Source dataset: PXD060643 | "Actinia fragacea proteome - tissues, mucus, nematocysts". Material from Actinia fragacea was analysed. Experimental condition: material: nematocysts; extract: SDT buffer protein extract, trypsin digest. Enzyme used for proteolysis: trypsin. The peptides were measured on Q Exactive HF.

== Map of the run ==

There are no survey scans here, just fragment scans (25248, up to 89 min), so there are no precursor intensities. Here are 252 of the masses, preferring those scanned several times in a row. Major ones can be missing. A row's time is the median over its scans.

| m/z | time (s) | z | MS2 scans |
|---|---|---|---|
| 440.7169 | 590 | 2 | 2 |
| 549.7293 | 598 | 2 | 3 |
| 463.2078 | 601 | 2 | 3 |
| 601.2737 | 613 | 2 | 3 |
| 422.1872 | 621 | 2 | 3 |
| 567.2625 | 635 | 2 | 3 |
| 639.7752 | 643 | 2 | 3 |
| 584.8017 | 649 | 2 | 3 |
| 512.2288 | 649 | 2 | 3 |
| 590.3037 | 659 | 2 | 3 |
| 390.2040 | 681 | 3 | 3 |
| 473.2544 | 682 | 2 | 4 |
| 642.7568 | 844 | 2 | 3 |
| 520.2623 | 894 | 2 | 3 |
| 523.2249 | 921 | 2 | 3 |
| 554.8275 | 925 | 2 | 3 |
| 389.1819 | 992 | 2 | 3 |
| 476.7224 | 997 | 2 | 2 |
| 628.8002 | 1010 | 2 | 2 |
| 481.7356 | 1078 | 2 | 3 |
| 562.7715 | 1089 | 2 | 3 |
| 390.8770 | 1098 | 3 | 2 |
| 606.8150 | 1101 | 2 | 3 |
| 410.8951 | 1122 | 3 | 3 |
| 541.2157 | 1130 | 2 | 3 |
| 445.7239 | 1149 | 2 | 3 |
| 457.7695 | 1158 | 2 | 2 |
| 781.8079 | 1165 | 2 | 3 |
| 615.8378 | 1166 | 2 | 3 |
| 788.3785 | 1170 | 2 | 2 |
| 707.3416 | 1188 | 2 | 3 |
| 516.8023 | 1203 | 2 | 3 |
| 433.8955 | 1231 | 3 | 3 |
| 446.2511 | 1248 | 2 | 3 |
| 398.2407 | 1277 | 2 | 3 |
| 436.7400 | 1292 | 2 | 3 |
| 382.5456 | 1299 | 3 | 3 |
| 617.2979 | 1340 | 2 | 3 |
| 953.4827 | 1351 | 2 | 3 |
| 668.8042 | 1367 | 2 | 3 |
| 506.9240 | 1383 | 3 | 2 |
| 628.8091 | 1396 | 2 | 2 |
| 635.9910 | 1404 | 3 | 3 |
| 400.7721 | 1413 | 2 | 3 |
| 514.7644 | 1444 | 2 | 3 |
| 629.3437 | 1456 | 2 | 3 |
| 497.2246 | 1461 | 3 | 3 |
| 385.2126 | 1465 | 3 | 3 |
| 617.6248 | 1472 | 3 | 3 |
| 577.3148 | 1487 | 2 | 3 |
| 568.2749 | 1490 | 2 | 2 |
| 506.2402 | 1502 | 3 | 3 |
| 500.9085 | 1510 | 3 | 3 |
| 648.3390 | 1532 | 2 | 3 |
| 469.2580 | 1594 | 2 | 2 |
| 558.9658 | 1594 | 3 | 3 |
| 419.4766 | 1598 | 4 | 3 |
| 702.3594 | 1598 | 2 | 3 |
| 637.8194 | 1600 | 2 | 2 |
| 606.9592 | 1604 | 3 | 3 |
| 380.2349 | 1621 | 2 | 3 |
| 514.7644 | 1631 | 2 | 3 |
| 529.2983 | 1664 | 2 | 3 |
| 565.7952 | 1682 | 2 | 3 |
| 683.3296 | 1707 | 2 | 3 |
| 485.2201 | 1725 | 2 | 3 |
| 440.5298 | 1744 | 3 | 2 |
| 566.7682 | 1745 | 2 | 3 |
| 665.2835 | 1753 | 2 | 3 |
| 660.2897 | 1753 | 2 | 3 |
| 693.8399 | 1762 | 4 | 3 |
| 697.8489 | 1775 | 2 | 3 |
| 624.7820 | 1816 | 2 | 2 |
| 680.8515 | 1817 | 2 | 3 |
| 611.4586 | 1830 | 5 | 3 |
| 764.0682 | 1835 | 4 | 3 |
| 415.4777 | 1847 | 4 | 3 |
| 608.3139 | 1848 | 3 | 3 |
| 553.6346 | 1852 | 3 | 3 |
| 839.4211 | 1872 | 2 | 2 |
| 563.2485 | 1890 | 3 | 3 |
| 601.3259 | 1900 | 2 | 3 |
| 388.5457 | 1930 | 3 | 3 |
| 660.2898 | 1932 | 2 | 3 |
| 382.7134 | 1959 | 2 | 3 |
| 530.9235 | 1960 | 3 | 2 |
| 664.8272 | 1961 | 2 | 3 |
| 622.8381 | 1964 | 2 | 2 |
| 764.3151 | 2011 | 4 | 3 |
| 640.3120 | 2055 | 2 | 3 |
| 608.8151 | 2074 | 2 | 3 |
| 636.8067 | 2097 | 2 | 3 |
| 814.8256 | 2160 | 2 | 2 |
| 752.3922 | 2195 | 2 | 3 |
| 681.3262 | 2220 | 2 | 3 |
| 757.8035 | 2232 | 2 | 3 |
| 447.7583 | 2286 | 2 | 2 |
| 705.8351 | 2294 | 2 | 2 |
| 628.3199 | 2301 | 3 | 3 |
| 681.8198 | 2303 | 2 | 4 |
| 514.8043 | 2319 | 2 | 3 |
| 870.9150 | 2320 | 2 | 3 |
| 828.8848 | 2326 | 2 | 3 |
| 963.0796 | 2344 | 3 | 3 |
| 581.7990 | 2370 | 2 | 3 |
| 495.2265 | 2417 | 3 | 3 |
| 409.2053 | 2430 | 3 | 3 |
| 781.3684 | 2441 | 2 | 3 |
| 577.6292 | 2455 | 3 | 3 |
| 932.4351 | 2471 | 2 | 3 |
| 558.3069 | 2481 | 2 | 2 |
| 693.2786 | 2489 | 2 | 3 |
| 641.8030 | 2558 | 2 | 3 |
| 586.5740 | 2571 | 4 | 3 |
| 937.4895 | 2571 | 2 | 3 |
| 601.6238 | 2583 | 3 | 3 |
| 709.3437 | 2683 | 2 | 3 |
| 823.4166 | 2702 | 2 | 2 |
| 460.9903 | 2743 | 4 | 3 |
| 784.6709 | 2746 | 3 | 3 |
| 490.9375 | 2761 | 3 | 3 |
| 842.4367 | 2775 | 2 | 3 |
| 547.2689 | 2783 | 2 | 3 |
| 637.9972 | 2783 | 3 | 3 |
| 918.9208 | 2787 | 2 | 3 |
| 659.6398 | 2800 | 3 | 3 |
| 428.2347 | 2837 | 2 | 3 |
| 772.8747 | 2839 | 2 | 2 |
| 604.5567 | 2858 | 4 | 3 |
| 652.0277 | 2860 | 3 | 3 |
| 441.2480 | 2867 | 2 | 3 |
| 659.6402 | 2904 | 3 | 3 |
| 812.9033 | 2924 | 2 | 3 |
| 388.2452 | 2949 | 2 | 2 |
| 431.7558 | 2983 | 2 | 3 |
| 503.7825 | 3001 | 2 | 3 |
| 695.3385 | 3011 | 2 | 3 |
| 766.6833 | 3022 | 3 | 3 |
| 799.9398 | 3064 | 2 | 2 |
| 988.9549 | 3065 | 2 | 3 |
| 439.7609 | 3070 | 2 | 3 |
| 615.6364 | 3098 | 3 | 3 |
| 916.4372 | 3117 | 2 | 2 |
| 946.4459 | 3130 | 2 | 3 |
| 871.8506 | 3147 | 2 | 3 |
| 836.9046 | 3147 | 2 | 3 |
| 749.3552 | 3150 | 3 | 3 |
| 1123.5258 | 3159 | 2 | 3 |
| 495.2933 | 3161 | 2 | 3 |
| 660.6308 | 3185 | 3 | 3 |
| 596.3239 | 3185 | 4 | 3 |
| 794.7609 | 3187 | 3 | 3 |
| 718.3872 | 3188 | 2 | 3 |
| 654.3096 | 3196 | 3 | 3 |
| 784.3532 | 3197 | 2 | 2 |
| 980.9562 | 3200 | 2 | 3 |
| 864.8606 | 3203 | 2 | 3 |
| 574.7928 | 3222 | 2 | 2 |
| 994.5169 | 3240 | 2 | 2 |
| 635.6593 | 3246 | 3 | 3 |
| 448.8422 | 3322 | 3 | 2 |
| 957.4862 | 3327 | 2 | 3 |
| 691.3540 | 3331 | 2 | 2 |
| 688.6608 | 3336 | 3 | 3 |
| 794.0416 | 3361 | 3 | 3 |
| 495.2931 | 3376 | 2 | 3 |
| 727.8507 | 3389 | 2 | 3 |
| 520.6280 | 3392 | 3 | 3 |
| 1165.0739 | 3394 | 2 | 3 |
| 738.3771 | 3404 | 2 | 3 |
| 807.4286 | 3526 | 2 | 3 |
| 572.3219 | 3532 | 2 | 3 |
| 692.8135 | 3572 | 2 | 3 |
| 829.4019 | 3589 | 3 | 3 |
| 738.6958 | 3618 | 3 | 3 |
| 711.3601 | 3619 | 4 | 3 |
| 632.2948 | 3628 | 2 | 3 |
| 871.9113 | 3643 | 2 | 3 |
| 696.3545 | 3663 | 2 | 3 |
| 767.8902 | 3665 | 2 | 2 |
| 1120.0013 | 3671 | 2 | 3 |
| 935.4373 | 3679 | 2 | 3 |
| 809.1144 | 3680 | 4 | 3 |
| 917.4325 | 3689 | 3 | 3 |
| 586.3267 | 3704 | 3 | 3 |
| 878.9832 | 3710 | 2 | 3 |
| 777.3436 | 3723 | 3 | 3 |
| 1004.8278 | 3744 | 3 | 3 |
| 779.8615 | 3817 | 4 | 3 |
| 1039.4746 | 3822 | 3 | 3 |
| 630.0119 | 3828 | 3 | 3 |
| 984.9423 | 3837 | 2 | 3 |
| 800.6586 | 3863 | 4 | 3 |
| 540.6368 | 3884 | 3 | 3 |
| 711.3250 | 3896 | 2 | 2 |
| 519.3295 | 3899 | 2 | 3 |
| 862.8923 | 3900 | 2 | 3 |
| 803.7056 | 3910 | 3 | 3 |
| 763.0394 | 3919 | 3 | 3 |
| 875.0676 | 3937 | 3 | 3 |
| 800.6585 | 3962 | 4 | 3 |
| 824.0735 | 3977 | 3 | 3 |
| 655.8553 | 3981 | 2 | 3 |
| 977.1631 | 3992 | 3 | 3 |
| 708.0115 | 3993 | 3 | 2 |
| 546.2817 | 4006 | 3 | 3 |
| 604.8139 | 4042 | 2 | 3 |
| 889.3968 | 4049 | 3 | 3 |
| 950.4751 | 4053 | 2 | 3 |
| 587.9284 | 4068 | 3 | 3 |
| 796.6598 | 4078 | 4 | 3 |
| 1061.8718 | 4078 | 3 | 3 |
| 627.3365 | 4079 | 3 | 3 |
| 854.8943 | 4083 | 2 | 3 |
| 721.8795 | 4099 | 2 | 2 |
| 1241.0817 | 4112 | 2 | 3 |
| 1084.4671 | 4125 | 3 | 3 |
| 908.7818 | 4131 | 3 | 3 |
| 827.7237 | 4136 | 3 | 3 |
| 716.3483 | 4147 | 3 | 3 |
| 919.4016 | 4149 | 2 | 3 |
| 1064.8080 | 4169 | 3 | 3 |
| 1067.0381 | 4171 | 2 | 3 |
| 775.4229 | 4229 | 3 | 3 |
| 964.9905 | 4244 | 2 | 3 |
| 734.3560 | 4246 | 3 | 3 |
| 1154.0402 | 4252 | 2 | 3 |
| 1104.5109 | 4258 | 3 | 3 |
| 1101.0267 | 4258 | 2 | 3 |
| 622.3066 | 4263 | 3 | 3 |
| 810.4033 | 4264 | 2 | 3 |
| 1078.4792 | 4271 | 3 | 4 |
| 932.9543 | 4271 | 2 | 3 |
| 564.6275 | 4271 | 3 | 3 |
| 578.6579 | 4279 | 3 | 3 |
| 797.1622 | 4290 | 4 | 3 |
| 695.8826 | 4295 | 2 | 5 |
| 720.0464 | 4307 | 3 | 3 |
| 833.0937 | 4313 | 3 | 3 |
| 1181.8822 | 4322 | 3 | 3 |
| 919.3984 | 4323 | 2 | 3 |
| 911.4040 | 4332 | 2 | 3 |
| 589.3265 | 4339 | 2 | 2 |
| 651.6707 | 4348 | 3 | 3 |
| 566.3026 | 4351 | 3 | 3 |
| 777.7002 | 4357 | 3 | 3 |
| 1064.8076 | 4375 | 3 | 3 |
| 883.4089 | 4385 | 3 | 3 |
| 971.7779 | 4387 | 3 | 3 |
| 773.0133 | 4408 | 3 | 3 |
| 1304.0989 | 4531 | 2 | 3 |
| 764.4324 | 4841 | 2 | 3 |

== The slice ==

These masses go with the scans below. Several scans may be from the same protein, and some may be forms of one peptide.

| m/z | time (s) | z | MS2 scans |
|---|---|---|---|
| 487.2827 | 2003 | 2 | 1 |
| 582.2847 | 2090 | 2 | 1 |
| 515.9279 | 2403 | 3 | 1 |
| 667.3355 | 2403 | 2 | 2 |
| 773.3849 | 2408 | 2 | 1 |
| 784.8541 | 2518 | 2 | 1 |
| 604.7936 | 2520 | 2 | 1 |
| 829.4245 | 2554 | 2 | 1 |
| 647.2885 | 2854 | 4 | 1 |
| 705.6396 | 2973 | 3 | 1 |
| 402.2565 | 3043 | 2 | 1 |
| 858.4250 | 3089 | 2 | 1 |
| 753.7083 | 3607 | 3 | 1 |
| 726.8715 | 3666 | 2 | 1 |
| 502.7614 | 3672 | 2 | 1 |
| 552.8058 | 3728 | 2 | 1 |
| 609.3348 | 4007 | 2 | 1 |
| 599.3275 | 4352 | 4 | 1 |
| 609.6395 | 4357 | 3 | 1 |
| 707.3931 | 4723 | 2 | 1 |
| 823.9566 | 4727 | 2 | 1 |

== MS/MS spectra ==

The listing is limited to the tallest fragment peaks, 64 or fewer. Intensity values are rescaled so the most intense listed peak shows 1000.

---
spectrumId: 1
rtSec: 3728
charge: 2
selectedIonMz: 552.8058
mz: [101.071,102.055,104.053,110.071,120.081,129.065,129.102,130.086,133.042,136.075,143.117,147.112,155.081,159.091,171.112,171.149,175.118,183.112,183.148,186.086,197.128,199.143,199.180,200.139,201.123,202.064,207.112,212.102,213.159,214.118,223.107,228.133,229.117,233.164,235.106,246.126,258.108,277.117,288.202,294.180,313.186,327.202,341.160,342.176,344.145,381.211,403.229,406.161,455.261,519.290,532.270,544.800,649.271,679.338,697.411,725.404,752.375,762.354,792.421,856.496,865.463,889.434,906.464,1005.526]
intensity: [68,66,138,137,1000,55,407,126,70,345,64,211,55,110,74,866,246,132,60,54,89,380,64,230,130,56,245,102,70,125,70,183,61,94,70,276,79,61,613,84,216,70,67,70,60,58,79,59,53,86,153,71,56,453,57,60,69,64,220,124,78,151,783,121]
Assignment: VVNLFEDLR 0.99
Source protein: Dystrophin-like (LOC116295253, A0A6P8HTY3, Actinia tenebrosa)
Annotation:
  102.055 imm(E)
  120.081 imm(F)
  171.149 a2+
  175.118 y1+
  199.143 b2+
  200.139 int. NL-CO
  201.123 int. DL-CO
  214.118 int. VN
  228.133 int. NL
  229.117 int. DL
  277.117 int. FE
  288.202 y2+
  313.186 b3+
  327.202 int. VNL
  403.229 y3+
  532.270 y4+
  679.338 y5+
  792.421 y6+
  889.434 y7-NH3+
  906.464 y7+
  1005.526 y8+

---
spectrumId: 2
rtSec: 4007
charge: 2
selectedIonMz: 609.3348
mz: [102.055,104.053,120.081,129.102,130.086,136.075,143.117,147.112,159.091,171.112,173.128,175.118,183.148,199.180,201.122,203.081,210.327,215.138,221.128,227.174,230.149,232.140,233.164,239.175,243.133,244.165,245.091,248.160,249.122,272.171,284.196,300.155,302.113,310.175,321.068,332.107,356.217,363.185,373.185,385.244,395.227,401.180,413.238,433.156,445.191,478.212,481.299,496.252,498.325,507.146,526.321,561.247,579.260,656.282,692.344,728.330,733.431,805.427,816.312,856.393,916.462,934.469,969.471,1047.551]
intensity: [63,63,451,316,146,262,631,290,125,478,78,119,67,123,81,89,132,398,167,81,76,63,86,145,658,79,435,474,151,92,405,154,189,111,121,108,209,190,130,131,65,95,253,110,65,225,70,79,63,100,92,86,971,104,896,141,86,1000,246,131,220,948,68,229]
Assignment: GLIELITDDTK 0.99
Source protein: 15-hydroxyprostaglandin dehydrogenase [NAD(+)] (LOC116289825, A0A6P8HAI3, Actinia tenebrosa)
Annotation:
  102.055 imm(E)
  129.102 y1-H2O+
  130.086 y1-NH3+
  143.117 a2+
  147.112 y1+
  171.112 b2+
  199.180 int. LI-CO
  215.138 int. IT
  227.174 int. LI
  230.149 y2-H2O+
  243.133 int. IE
  248.160 y2+
  284.196 b3+
  332.107 int. TDD
  356.217 int. LIE
  363.185 y3+
  385.244 a4+
  395.227 b4-H2O+
  413.238 b4+
  433.156 int. TDDT
  445.191 int. ITDD
  478.212 y4+
  498.325 a5+
  526.321 b5+
  561.247 y5-H2O+
  579.260 y5+
  692.344 y6+
  805.427 y7+
  916.462 y8-H2O+
  934.469 y8+
  1047.551 y9+

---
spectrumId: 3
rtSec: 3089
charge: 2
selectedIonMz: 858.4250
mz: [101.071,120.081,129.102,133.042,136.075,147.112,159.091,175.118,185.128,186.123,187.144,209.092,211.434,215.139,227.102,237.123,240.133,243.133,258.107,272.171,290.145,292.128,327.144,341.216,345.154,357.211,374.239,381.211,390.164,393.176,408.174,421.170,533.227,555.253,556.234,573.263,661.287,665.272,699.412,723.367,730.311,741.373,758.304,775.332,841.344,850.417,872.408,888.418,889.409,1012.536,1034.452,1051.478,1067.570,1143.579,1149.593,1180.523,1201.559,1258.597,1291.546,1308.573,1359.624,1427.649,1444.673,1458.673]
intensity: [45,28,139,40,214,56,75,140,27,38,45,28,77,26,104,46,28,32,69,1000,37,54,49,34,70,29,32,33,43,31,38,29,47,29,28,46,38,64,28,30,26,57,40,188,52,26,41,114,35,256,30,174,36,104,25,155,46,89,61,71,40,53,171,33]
Assignment: WGTLDMPSEALKDPR 0.99
Source protein: Anoctamin (LOC116299980, A0A6P8I7M1, Actinia tenebrosa)
Annotation:
  159.091 imm(W)
  175.118 y1+
  185.128 int. AL
  187.144 int. TL-CO
  215.139 int. TL
  272.171 y2+
  327.144 b3-H2O+
  345.154 b3+
  357.211 int. LKD
  555.253 b5-H2O+
  573.263 b5+
  699.412 y6+
  1012.536 y9+
  1143.579 y10+
  1201.559 b11+
  1258.597 y11+
  1427.649 b13-NH3+
  1444.673 b13+

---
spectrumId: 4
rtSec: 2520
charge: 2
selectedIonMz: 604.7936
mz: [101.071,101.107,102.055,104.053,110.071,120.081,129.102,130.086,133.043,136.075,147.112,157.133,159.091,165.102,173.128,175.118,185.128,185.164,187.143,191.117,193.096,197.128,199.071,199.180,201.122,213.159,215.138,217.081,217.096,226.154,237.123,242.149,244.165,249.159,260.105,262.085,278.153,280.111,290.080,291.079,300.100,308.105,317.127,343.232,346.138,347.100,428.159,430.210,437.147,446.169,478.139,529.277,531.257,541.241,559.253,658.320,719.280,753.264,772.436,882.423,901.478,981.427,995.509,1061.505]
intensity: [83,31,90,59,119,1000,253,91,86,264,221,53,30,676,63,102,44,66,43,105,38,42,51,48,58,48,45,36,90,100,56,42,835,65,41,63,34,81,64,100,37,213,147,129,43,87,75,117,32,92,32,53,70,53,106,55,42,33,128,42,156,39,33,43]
Assignment: FC[Carbamidomethyl]EGMQIVPK 0.99
Source protein: Anoctamin (LOC116299980, A0A6P8I7M1, Actinia tenebrosa)
Annotation:
  101.071 imm(Q)
  101.107 imm(K)
  102.055 imm(E)
  104.053 imm(M)
  120.081 imm(F)
  129.102 y1-H2O+
  130.086 y1-NH3+
  133.043 imm(C(cam))
  147.112 y1+
  185.164 int. IV-CO
  197.128 int. VP
  213.159 int. IV
  226.154 y2-H2O+
  242.149 int. QI
  244.165 y2+
  260.105 int. MQ
  262.085 int. C[Carbamidomethyl]E-CO
  280.111 a2+
  290.080 int. C[Carbamidomethyl]E
  308.105 b2+
  317.127 int. GMQ
  343.232 y3+
  347.100 int. C[Carbamidomethyl]EG
  430.210 int. GMQI
  437.147 b3+
  446.169 int. EGMQ
  478.139 int. C[Carbamidomethyl]EGM
  531.257 y9++
  753.264 b6+
  772.436 y7+
  901.478 y8+
  1061.505 y9+

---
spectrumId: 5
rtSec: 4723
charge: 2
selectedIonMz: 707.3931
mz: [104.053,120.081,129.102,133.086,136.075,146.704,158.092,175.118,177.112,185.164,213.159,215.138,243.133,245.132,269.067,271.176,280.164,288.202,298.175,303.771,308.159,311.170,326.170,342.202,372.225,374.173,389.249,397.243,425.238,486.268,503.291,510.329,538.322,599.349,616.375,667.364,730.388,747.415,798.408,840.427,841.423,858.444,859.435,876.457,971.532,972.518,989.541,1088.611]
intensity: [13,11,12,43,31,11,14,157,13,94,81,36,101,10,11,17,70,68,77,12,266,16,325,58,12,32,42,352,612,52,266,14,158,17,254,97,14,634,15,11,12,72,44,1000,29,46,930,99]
Assignment: [Gln->pyro-Glu]-QTIVLEMINTLR 0.99
Source protein: Anoctamin (LOC116299980, A0A6P8I7M1, Actinia tenebrosa)
Annotation:
  104.053 imm(M)
  158.092 y1-NH3+
  175.118 y1+
  185.164 int. IV-CO
  213.159 int. IV
  215.138 int. TI
  243.133 int. LE
  245.132 int. MI
  271.176 y2-NH3+
  288.202 y2+
  298.175 a3+
  308.159 b3-H2O+
  326.170 b3+
  342.202 int. VLE
  372.225 y3-NH3+
  374.173 int. LEM
  389.249 y3+
  397.243 a4+
  425.238 b4+
  486.268 y4-NH3+
  503.291 y4+
  510.329 a5+
  538.322 b5+
  599.349 y5-NH3+
  616.375 y5+
  667.364 b6+
  730.388 y6-NH3+
  747.415 y6+
  798.408 b7+
  858.444 y7-H2O+
  859.435 y7-NH3+
  876.457 y7+
  971.532 y8-H2O+
  972.518 y8-NH3+
  989.541 y8+
  1088.611 y9+

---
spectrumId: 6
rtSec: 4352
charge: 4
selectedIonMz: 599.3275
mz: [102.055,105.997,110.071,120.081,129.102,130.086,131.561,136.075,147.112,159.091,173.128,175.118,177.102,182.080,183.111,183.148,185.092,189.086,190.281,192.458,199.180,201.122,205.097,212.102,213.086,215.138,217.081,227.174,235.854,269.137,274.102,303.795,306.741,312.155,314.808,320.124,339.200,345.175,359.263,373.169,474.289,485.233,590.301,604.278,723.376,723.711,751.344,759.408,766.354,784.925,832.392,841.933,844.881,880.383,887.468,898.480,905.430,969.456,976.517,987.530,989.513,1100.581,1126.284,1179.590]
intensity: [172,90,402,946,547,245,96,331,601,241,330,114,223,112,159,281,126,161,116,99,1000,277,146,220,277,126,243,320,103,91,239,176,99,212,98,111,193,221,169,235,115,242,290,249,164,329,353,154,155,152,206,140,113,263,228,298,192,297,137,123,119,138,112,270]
Assignment: LLSEGVIDKLFPLHNEDDLVK 0.99
Source protein: Anoctamin (LOC116299980, A0A6P8I7M1, Actinia tenebrosa)
Annotation:
  102.055 imm(E)
  110.071 imm(H)
  120.081 imm(F)
  129.102 y1-H2O+
  130.086 y1-NH3+
  147.112 y1+
  199.180 a2+
  227.174 b2+
  274.102 int. SEG
  359.263 y3+
  373.169 int. SEGV
  474.289 y4+
  485.233 y8++
  590.301 y10++
  723.376 y19+++
  723.711 y19+++ M+1
  832.392 y7+
  841.933 y14++
  898.480 y15++
  969.456 y8+
  976.517 y17++
  1179.590 y10+

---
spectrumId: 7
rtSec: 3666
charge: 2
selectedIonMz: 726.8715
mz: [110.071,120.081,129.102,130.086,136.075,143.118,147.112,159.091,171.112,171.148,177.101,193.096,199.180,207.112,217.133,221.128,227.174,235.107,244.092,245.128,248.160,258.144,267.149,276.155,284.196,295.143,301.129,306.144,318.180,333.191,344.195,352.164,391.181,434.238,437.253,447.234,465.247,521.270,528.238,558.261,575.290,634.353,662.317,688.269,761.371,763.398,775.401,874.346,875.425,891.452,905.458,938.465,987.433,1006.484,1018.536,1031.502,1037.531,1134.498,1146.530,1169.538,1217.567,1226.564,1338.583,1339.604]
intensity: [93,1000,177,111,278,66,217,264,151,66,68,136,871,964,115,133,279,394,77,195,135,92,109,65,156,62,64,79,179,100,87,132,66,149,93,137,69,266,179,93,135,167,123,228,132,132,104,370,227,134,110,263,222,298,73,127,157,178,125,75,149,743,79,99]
Assignment: TFWLNETEATLK 0.90
Source protein: Dystrophin-like (LOC116295253, A0A6P8HTY3, Actinia tenebrosa)
Annotation:
  120.081 imm(F)
  129.102 y1-H2O+
  130.086 y1-NH3+
  147.112 y1+
  159.091 imm(W)
  221.128 a2+
  662.317 b5+
  905.458 y8+
  1018.536 y9+

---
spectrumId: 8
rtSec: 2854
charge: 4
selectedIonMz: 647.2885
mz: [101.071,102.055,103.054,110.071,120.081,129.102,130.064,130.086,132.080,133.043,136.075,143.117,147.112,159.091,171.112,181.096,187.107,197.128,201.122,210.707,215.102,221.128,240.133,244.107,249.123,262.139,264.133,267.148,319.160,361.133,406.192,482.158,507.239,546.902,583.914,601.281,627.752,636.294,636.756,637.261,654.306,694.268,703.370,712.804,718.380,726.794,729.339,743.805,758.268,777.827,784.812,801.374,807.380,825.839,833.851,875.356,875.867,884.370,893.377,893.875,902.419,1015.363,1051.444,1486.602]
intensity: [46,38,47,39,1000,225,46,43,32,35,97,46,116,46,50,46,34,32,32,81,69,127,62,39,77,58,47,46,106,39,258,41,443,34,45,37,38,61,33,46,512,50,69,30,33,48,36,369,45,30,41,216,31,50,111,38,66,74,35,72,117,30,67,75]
Assignment: VDEKEQFENHDDPTTFFTSGDK 0.99
Source protein: Anoctamin (LOC116299980, A0A6P8I7M1, Actinia tenebrosa)
Annotation:
  101.071 imm(Q)
  102.055 imm(E)
  110.071 imm(H)
  120.081 imm(F)
  129.102 y1-H2O+
  130.086 y1-NH3+
  147.112 y1+
  187.107 a2+
  215.102 b2+
  221.128 int. TF-CO
  249.123 int. TF
  262.139 y2+
  319.160 y3+
  361.133 int. TSGD
  406.192 y4+
  482.158 int. NHDD
  507.239 y5+
  601.281 b5+
  636.294 y6-H2O+
  654.306 y6+
  729.339 b6+
  743.805 b12++
  801.374 y7+
  833.851 b14-H2O++
  884.370 b15-H2O++
  893.377 b15++
  893.875 b15++ M+1
  902.419 y8+
  1486.602 b12+

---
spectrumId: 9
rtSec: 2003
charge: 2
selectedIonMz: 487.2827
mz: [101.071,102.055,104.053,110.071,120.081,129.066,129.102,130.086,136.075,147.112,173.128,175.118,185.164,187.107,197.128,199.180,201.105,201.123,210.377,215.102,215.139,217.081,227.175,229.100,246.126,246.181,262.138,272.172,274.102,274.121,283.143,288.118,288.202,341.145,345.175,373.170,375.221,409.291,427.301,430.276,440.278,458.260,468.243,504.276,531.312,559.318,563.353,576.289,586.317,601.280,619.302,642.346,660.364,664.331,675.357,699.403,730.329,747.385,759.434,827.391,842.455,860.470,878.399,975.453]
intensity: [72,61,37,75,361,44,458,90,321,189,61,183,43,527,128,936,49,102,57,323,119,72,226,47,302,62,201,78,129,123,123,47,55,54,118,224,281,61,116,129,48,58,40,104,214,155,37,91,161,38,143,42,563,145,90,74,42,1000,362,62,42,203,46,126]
Assignment: LLSEGVIDK 0.99
Source protein: Anoctamin (LOC116299980, A0A6P8I7M1, Actinia tenebrosa)
Annotation:
  102.055 imm(E)
  129.102 y1-H2O+
  130.086 y1-NH3+
  147.112 y1+
  199.180 a2+
  227.175 b2+
  262.138 y2+
  274.102 int. SEG
  373.170 int. SEGV
  375.221 y3+
  531.312 y5+
  642.346 y6-H2O+
  747.385 y7+
  842.455 y8-H2O+
  860.470 y8+
Probable second peptide in the scan: DVVTEAAIR, 2+, precursor 487.27. Ions: y1+ 175.118, b2+ 215.102, y2+ 288.202, y4+ 430.276, y5+ 559.318, y6+ 660.364, y7+ 759.434

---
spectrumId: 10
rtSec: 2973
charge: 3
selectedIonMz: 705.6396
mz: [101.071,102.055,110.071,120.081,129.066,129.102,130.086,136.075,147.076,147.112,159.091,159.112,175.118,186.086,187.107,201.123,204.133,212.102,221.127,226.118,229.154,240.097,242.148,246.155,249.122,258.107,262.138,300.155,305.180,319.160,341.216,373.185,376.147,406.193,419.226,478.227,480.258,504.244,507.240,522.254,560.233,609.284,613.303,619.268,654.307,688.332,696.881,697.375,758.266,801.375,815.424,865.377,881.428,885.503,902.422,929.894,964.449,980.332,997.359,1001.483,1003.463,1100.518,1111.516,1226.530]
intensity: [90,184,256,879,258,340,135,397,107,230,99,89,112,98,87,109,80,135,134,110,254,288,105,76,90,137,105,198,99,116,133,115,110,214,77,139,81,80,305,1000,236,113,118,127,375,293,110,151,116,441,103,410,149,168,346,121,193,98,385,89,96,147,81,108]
Relative to scan 8, this peptide measures about 471.23 Da lighter. Shared peaks include that scan's y1+, y2+, y3+, y4+, y5+, y6+, y7+ and y8+. Moved by the same mass: scan 8's b6+ to 258.107 (b2+ here).
Assignment: EQFENHDDPTTFFTSGDK 0.99
Source protein: Anoctamin (LOC116299980, A0A6P8I7M1, Actinia tenebrosa)
Annotation:
  101.071 imm(Q)
  102.055 a1+
  110.071 imm(H)
  120.081 imm(F)
  129.102 y1-H2O+
  130.086 y1-NH3+
  147.112 y1+
  240.097 b2-H2O+
  258.107 b2+
  262.138 y2+
  300.155 int. PTT
  319.160 y3+
  406.193 y4+
  507.240 y5+
  654.307 y6+
  801.375 y7+
  902.422 y8+
  997.359 b8-H2O+
  1003.463 y9+
  1100.518 y10+

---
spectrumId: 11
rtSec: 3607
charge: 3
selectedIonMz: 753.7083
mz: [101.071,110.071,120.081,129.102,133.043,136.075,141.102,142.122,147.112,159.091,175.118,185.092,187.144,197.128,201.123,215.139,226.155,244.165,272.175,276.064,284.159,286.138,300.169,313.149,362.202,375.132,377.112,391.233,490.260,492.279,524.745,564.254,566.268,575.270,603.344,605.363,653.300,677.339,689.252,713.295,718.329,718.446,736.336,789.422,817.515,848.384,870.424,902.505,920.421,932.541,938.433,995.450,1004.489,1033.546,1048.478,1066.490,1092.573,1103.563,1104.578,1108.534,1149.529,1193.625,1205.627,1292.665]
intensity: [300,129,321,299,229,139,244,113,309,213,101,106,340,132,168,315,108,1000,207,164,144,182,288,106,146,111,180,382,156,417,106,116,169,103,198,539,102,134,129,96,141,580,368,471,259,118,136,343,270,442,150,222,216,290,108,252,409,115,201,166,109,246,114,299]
Assignment: LWEHSTPSQTC[Carbamidomethyl]DVILTFPK 0.99
Source protein: Anoctamin (LOC116299980, A0A6P8I7M1, Actinia tenebrosa)
Annotation:
  101.071 imm(Q)
  110.071 imm(H)
  120.081 imm(F)
  129.102 y1-H2O+
  133.043 imm(C(cam))
  147.112 y1+
  159.091 imm(W)
  185.092 int. PS
  187.144 int. LT-CO
  197.128 int. LT-H2O
  215.139 int. LT
  226.155 y2-H2O+
  244.165 y2+
  272.175 a2+
  276.064 int. C[Carbamidomethyl]D
  286.138 int. STP
  300.169 b2+
  313.149 int. PSQ
  375.132 int. C[Carbamidomethyl]DV
  377.112 int. TC[Carbamidomethyl]D
  391.233 y3+
  492.279 y4+
  524.745 b9-H2O++
  566.268 b4+
  575.270 b10-H2O++
  605.363 y5+
  653.300 b5+
  689.252 int. PSQTC[Carbamidomethyl]D
  713.295 b12-NH3++
  718.446 y6+
  736.336 b6-H2O+
  817.515 y7+
  920.421 b8-H2O+
  932.541 y8+
  938.433 b8+
  1048.478 b9-H2O+
  1066.490 b9+
  1092.573 y9+
  1149.529 b10-H2O+
  1193.625 y10+

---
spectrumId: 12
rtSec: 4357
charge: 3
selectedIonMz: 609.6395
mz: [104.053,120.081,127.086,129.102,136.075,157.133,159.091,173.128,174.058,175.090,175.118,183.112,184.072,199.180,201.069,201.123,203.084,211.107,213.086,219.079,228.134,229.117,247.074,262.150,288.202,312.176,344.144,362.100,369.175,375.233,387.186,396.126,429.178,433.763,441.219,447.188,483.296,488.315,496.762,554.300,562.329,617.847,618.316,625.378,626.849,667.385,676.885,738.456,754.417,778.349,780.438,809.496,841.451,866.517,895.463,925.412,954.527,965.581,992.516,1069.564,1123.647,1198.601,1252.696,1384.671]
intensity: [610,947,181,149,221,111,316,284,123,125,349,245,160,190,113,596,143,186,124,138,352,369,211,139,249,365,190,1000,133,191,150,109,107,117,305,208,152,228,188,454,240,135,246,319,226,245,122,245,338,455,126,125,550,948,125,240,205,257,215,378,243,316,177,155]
Assignment: LNNTWEDLSSLLEHR 0.99
Source protein: Dystrophin-like (LOC116295253, A0A6P8HTY3, Actinia tenebrosa)
Annotation:
  159.091 imm(W)
  175.118 y1+
  211.107 b2-NH3+
  228.134 b2+
  312.176 y2+
  441.219 y3+
  554.300 y4+
  667.385 y5+
  754.417 y6+
  841.451 y7+
  954.527 y8+
  1069.564 y9+
  1198.601 y10+
  1384.671 y11+
Probable second peptide in the scan: MDDIVEGTVGALHILSR, 3+, precursor 609.32. Ions: b2+ 247.074, y2+ 262.150, b3+ 362.100, y3+ 375.233, y4+ 488.315, y5+ 625.378, y6+ 738.456, y7+ 809.496, y8+ 866.517, y9+ 965.581, y11+ 1123.647, y12+ 1252.696

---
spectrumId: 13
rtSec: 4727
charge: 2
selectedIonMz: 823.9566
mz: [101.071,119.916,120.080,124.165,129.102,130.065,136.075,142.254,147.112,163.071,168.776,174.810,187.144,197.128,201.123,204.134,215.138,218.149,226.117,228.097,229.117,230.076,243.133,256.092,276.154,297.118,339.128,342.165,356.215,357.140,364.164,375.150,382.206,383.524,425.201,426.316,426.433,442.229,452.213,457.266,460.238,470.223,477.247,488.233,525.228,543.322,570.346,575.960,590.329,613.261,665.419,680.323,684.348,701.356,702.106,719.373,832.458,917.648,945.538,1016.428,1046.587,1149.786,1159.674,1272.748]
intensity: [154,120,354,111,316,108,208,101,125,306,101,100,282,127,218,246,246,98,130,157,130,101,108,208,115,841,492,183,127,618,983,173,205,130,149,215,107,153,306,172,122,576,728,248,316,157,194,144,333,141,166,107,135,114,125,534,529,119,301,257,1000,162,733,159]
Assignment: DGTTLLTLLEILC[Carbamidomethyl]GK 0.99
Source protein: Dystrophin-like (LOC116295253, A0A6P8HTY3, Actinia tenebrosa)
Annotation:
  129.102 y1-H2O+
  147.112 y1+
  187.144 int. TL-CO
  197.128 int. TL-H2O
  204.134 y2+
  215.138 int. TL
  243.133 int. LE
  256.092 b3-H2O+
  356.215 int. LLE
  357.140 b4-H2O+
  364.164 y3+
  375.150 b4+
  457.266 int. TLLE
  460.238 a5+
  470.223 b5-H2O+
  477.247 y4+
  488.233 b5+
  590.329 y5+
  684.348 b7-H2O+
  701.356 y6-H2O+
  719.373 y6+
  832.458 y7+
  945.538 y8+
  1046.587 y9+
  1159.674 y10+
  1272.748 y11+

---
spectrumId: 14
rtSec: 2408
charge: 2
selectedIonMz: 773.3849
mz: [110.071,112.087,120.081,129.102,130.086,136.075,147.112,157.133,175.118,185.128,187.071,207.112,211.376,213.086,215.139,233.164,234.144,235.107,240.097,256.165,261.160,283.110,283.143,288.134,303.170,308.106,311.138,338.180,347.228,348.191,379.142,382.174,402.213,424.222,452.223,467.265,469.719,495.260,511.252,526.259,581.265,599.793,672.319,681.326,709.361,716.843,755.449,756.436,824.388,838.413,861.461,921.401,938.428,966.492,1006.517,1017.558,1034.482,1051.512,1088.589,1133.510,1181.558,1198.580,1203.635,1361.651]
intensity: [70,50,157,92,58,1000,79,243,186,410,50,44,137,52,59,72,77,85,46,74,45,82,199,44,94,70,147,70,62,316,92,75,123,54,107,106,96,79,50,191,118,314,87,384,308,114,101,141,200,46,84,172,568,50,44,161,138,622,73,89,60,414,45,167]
Assignment: LAYFLNDKENYR 0.99
Source protein: Anoctamin (LOC116299980, A0A6P8I7M1, Actinia tenebrosa)
Annotation:
  112.087 imm(R-NH3)
  120.081 imm(F)
  136.075 imm(Y)
  157.133 a2+
  175.118 y1+
  185.128 b2+
  207.112 int. AY-CO
  233.164 int. FL-CO
  235.107 int. AY
  261.160 int. FL
  283.143 int. YF-CO
  311.138 int. YF
  338.180 y2+
  348.191 b3+
  382.174 int. AYF
  424.222 int. YFL
  452.223 y3+
  467.265 a4+
  469.719 y7++
  495.260 b4+
  526.259 y8++
  581.265 y4+
  599.793 y9++
  672.319 y10-H2O++
  681.326 y10++
  709.361 y5+
  716.843 y11++
  824.388 y6+
  921.401 y7-NH3+
  938.428 y7+
  1034.482 y8-NH3+
  1051.512 y8+
  1181.558 y9-NH3+
  1198.580 y9+
  1361.651 y10+

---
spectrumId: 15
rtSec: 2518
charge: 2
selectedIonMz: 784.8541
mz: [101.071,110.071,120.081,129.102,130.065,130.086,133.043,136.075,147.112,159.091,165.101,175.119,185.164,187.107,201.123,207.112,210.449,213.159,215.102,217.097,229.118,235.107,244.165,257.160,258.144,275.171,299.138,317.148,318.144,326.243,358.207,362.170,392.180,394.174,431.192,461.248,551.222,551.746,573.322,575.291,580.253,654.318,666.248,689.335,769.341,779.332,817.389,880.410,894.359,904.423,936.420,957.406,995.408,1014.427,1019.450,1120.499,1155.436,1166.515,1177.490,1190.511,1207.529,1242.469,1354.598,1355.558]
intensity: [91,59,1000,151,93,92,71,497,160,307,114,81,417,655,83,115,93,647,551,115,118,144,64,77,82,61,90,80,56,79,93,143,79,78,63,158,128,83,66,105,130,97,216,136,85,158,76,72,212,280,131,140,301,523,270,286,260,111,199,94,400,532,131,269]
Assignment: DVFSTDSQNNWQK 0.99
Source protein: Anoctamin (LOC116299980, A0A6P8I7M1, Actinia tenebrosa)
Annotation:
  101.071 imm(Q)
  120.081 imm(F)
  129.102 y1-H2O+
  130.086 y1-NH3+
  147.112 y1+
  159.091 imm(W)
  187.107 a2+
  207.112 int. FS-CO
  215.102 b2+
  217.097 int. FS-H2O
  235.107 int. FS
  257.160 y2-H2O+
  258.144 y2-NH3+
  275.171 y2+
  362.170 b3+
  431.192 b4-H2O+
  461.248 y3+
  551.746 y9-H2O++
  575.291 y4+
  689.335 y5+
  817.389 y6+
  904.423 y7+
  1019.450 y8+
  1120.499 y9+
  1190.511 y10-NH3+
  1207.529 y10+
  1354.598 y11+

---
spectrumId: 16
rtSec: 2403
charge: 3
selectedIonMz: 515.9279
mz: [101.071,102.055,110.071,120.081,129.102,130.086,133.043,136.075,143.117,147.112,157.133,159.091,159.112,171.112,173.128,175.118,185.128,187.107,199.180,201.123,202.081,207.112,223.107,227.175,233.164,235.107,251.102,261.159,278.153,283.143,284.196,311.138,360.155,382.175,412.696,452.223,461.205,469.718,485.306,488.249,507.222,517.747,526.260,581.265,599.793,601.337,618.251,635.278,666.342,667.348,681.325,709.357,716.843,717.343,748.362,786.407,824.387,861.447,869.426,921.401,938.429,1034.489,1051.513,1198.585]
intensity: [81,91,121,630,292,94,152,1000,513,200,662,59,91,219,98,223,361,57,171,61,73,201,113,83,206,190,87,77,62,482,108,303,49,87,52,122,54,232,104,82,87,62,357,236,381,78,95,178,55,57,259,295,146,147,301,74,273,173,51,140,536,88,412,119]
The same neutral mass as scan 14, in a different charge state and at about the same time. The peaks in common include that scan's y7+, y7++, y8+, y8++, y9+, y9++, y10++ and y11++.
Assignment: LAYFLNDKENYR 0.99
Source protein: Anoctamin (LOC116299980, A0A6P8I7M1, Actinia tenebrosa)
Annotation:
  102.055 imm(E)
  120.081 imm(F)
  136.075 imm(Y)
  157.133 a2+
  175.118 y1+
  185.128 b2+
  207.112 int. AY-CO
  233.164 int. FL-CO
  235.107 int. AY
  261.159 int. FL
  283.143 int. YF-CO
  311.138 int. YF
  382.175 int. AYF
  412.696 y6++
  452.223 y3+
  461.205 y7-NH3++
  469.718 y7++
  517.747 y8-NH3++
  526.260 y8++
  581.265 y4+
  599.793 y9++
  681.325 y10++
  709.357 y5+
  716.843 y11++
  717.343 y11++ M+1
  824.387 y6+
  921.401 y7-NH3+
  938.429 y7+
  1034.489 y8-NH3+
  1051.513 y8+
  1198.585 y9+

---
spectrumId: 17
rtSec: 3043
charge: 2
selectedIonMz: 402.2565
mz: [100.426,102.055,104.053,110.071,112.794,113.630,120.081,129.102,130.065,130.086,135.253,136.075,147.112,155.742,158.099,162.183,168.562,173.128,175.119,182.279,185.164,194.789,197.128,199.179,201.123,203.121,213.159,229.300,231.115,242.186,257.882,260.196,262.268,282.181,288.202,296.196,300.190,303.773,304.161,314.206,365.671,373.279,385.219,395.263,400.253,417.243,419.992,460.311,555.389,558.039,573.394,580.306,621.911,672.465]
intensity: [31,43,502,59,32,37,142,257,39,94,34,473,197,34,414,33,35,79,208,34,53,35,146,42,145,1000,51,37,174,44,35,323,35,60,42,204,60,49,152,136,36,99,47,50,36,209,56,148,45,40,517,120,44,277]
Assignment: MVLSILK 0.50 / MVISLLK 0.50
Source protein: Multidrug resistance-associated protein 4-like (LOC116297521, A0A6P8I1G3, Actinia tenebrosa)
Annotation, taking the likeliest candidate:
  104.053 imm(M)
  129.102 y1-H2O+
  130.086 y1-NH3+
  147.112 y1+
  173.128 int. LS-CO
  185.164 int. VL-CO
  201.123 int. LS
  203.121 a2+
  213.159 int. VL
  231.115 b2+
  242.186 y2-H2O+
  260.196 y2+
  282.181 int. VLS-H2O
  296.196 int. LSI-H2O
  300.190 int. VLS
  314.206 int. LSI
  373.279 y3+
  460.311 y4+
  555.389 y5-H2O+
  573.394 y5+
  672.465 y6+

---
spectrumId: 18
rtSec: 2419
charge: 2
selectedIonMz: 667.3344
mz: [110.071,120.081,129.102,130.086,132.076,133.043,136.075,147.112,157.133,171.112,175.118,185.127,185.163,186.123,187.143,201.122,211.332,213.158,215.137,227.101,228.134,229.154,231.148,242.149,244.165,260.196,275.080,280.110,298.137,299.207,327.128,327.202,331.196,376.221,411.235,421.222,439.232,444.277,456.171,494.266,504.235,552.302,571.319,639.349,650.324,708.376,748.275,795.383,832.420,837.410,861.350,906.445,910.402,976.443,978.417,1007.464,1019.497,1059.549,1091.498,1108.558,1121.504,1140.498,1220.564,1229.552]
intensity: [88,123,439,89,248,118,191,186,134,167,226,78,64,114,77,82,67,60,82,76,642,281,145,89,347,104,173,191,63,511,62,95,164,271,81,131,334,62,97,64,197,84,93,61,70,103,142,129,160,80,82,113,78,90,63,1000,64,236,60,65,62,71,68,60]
Assignment: LGGVPDNEYEIK 0.99
Source protein: Dystrophin-like (LOC116295253, A0A6P8HTY3, Actinia tenebrosa)
Annotation:
  129.102 y1-H2O+
  130.086 y1-NH3+
  136.075 imm(Y)
  147.112 y1+
  171.112 b2+
  228.134 b3+
  260.196 y2+
  299.207 a4+
  327.128 int. PDN
  327.202 b4+
  456.171 int. PDNE
  504.235 y8++
  552.302 y4+
  748.275 int. PDNEYE
  795.383 y6+
  1007.464 y8+

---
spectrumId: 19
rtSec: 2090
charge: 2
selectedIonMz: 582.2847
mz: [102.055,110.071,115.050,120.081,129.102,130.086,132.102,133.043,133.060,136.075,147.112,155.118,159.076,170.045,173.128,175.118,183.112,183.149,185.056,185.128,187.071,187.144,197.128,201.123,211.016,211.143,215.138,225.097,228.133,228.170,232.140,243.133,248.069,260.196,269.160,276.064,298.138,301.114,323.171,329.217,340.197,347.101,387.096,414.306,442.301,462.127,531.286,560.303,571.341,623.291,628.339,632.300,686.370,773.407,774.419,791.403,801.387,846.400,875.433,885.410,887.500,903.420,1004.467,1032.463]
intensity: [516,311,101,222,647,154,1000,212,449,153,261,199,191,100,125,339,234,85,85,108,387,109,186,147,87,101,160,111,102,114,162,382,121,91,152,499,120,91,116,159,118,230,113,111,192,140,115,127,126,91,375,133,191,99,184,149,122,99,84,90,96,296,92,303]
Assignment: KVTIEDC[Carbamidomethyl]GEL 0.98
Source protein: Peptidyl-prolyl cis-trans isomerase (LOC116292312, A0A6P8HHY2, Actinia tenebrosa)
Annotation:
  102.055 imm(E)
  132.102 y1+
  133.043 imm(C(cam))
  211.143 b2-NH3+
  228.170 b2+
  243.133 y2-H2O+
  329.217 b3+
  347.101 int. C[Carbamidomethyl]GE
  414.306 a4+
  442.301 b4+
  462.127 int. EDC[Carbamidomethyl]G
  571.341 b5+
  686.370 b6+
  846.400 b7+
  885.410 b8-H2O+
  903.420 b8+
  1004.467 a9+
  1032.463 b9+

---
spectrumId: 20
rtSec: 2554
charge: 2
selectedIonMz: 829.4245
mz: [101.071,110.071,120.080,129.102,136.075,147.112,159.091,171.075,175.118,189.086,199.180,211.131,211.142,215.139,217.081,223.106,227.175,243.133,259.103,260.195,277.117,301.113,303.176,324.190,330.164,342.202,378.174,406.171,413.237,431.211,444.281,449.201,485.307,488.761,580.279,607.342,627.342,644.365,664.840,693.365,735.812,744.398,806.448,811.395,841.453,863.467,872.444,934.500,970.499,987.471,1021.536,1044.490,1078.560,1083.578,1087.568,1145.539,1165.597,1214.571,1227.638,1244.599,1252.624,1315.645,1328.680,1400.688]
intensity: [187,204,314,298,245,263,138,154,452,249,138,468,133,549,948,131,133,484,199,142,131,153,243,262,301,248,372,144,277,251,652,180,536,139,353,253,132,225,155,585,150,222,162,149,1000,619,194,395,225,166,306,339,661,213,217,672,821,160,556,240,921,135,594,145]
Assignment: SEITGSLEPHYPSIK 0.99
Source protein: Anoctamin (LOC116299980, A0A6P8I7M1, Actinia tenebrosa)
Annotation:
  110.071 imm(H)
  129.102 y1-H2O+
  136.075 imm(Y)
  147.112 y1+
  189.086 a2+
  217.081 b2+
  260.195 y2+
  330.164 b3+
  431.211 b4+
  444.281 y4+
  607.342 y5+
  664.840 y12++
  744.398 y6+
  841.453 y7+
  970.499 y8+
  1083.578 y9+
  1214.571 b11+
  1227.638 y11+
  1328.680 y12+
Probable second peptide in the scan: EIVAVTGDGTNDGPALK, 2+, precursor 828.92. Ions: b2+ 243.133, b3+ 342.202, b4+ 413.237, y5+ 485.307, y9+ 872.444, y10+ 987.471, y11+ 1044.490, y12+ 1145.539, y13+ 1244.599, y14+ 1315.645

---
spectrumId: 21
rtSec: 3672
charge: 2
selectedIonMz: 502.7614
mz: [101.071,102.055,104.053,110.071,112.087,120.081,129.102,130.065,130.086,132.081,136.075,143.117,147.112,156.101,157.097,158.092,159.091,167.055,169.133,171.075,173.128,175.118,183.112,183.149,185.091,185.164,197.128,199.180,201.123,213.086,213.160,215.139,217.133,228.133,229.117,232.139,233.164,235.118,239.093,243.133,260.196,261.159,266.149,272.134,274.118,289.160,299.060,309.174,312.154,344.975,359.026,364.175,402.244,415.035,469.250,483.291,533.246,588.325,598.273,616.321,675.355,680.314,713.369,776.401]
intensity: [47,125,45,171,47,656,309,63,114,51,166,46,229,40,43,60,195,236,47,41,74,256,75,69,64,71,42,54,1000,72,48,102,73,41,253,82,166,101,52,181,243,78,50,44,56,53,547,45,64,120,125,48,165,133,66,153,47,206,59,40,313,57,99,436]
Assignment: DLTSWLNR 0.99
Source protein: Dystrophin-like (LOC116295253, A0A6P8HTY3, Actinia tenebrosa)
Annotation:
  112.087 imm(R-NH3)
  158.092 y1-NH3+
  159.091 imm(W)
  175.118 y1+
  201.123 a2+
  229.117 b2+
  272.134 y2-NH3+
  289.160 y2+
  312.154 b3-H2O+
  402.244 y3+
  588.325 y4+
  675.355 y5+
  776.401 y6+

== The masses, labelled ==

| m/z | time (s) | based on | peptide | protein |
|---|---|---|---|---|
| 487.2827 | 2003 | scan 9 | LLSEGVIDK | Anoctamin (A0A6P8I7M1) |
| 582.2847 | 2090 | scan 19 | KVTIEDC[Carbamidomethyl]GEL | Peptidyl-prolyl cis-trans isomerase (A0A6P8HHY2) |
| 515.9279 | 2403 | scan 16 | LAYFLNDKENYR | Anoctamin (A0A6P8I7M1) |
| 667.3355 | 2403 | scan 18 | LGGVPDNEYEIK | Dystrophin-like (A0A6P8HTY3) |
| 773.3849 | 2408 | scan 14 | LAYFLNDKENYR | Anoctamin (A0A6P8I7M1) |
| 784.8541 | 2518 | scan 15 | DVFSTDSQNNWQK | Anoctamin (A0A6P8I7M1) |
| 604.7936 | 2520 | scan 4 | FC[Carbamidomethyl]EGMQIVPK | Anoctamin (A0A6P8I7M1) |
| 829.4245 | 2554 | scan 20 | SEITGSLEPHYPSIK | Anoctamin (A0A6P8I7M1) |
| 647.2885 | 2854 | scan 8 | VDEKEQFENHDDPTTFFTSGDK | Anoctamin (A0A6P8I7M1) |
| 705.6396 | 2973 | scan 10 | EQFENHDDPTTFFTSGDK | Anoctamin (A0A6P8I7M1) |
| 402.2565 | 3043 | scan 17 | MVLSILK (I or L uncertain) | Multidrug resistance-associated protein 4-like (A0A6P8I1G3) |
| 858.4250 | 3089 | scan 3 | WGTLDMPSEALKDPR | Anoctamin (A0A6P8I7M1) |
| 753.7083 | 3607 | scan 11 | LWEHSTPSQTC[Carbamidomethyl]DVILTFPK | Anoctamin (A0A6P8I7M1) |
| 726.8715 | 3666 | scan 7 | TFWLNETEATLK | Dystrophin-like (A0A6P8HTY3) |
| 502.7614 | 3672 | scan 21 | DLTSWLNR | Dystrophin-like (A0A6P8HTY3) |
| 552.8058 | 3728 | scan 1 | VVNLFEDLR | Dystrophin-like (A0A6P8HTY3) |
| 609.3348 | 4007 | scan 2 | GLIELITDDTK | 15-hydroxyprostaglandin dehydrogenase [NAD(+)] (A0A6P8HAI3) |
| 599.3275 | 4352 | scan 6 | LLSEGVIDKLFPLHNEDDLVK | Anoctamin (A0A6P8I7M1) |
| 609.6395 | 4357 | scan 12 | LNNTWEDLSSLLEHR | Dystrophin-like (A0A6P8HTY3) |
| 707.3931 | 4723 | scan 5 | [Gln->pyro-Glu]-QTIVLEMINTLR | Anoctamin (A0A6P8I7M1) |
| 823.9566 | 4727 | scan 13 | DGTTLLTLLEILC[Carbamidomethyl]GK | Dystrophin-like (A0A6P8HTY3) |

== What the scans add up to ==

- Scans 1, 7, 12, 13, 18 and 21: 6 peptides of Dystrophin-like (LOC116295253, A0A6P8HTY3, Actinia tenebrosa). These scans cover residues 48-71, 732-743, 859-870, 1670-1684 and 2325-2332 of its 3862 residues.
- Scans 3, 4, 5, 6, 8, 9, 10, 11, 14, 15, 16 and 20: 11 peptides of Anoctamin (LOC116299980, A0A6P8I7M1, Actinia tenebrosa). These scans cover residues 18-30, 40-58, 126-159, 171-201, 295-309, 319-333 and 399-410 of its 702 residues.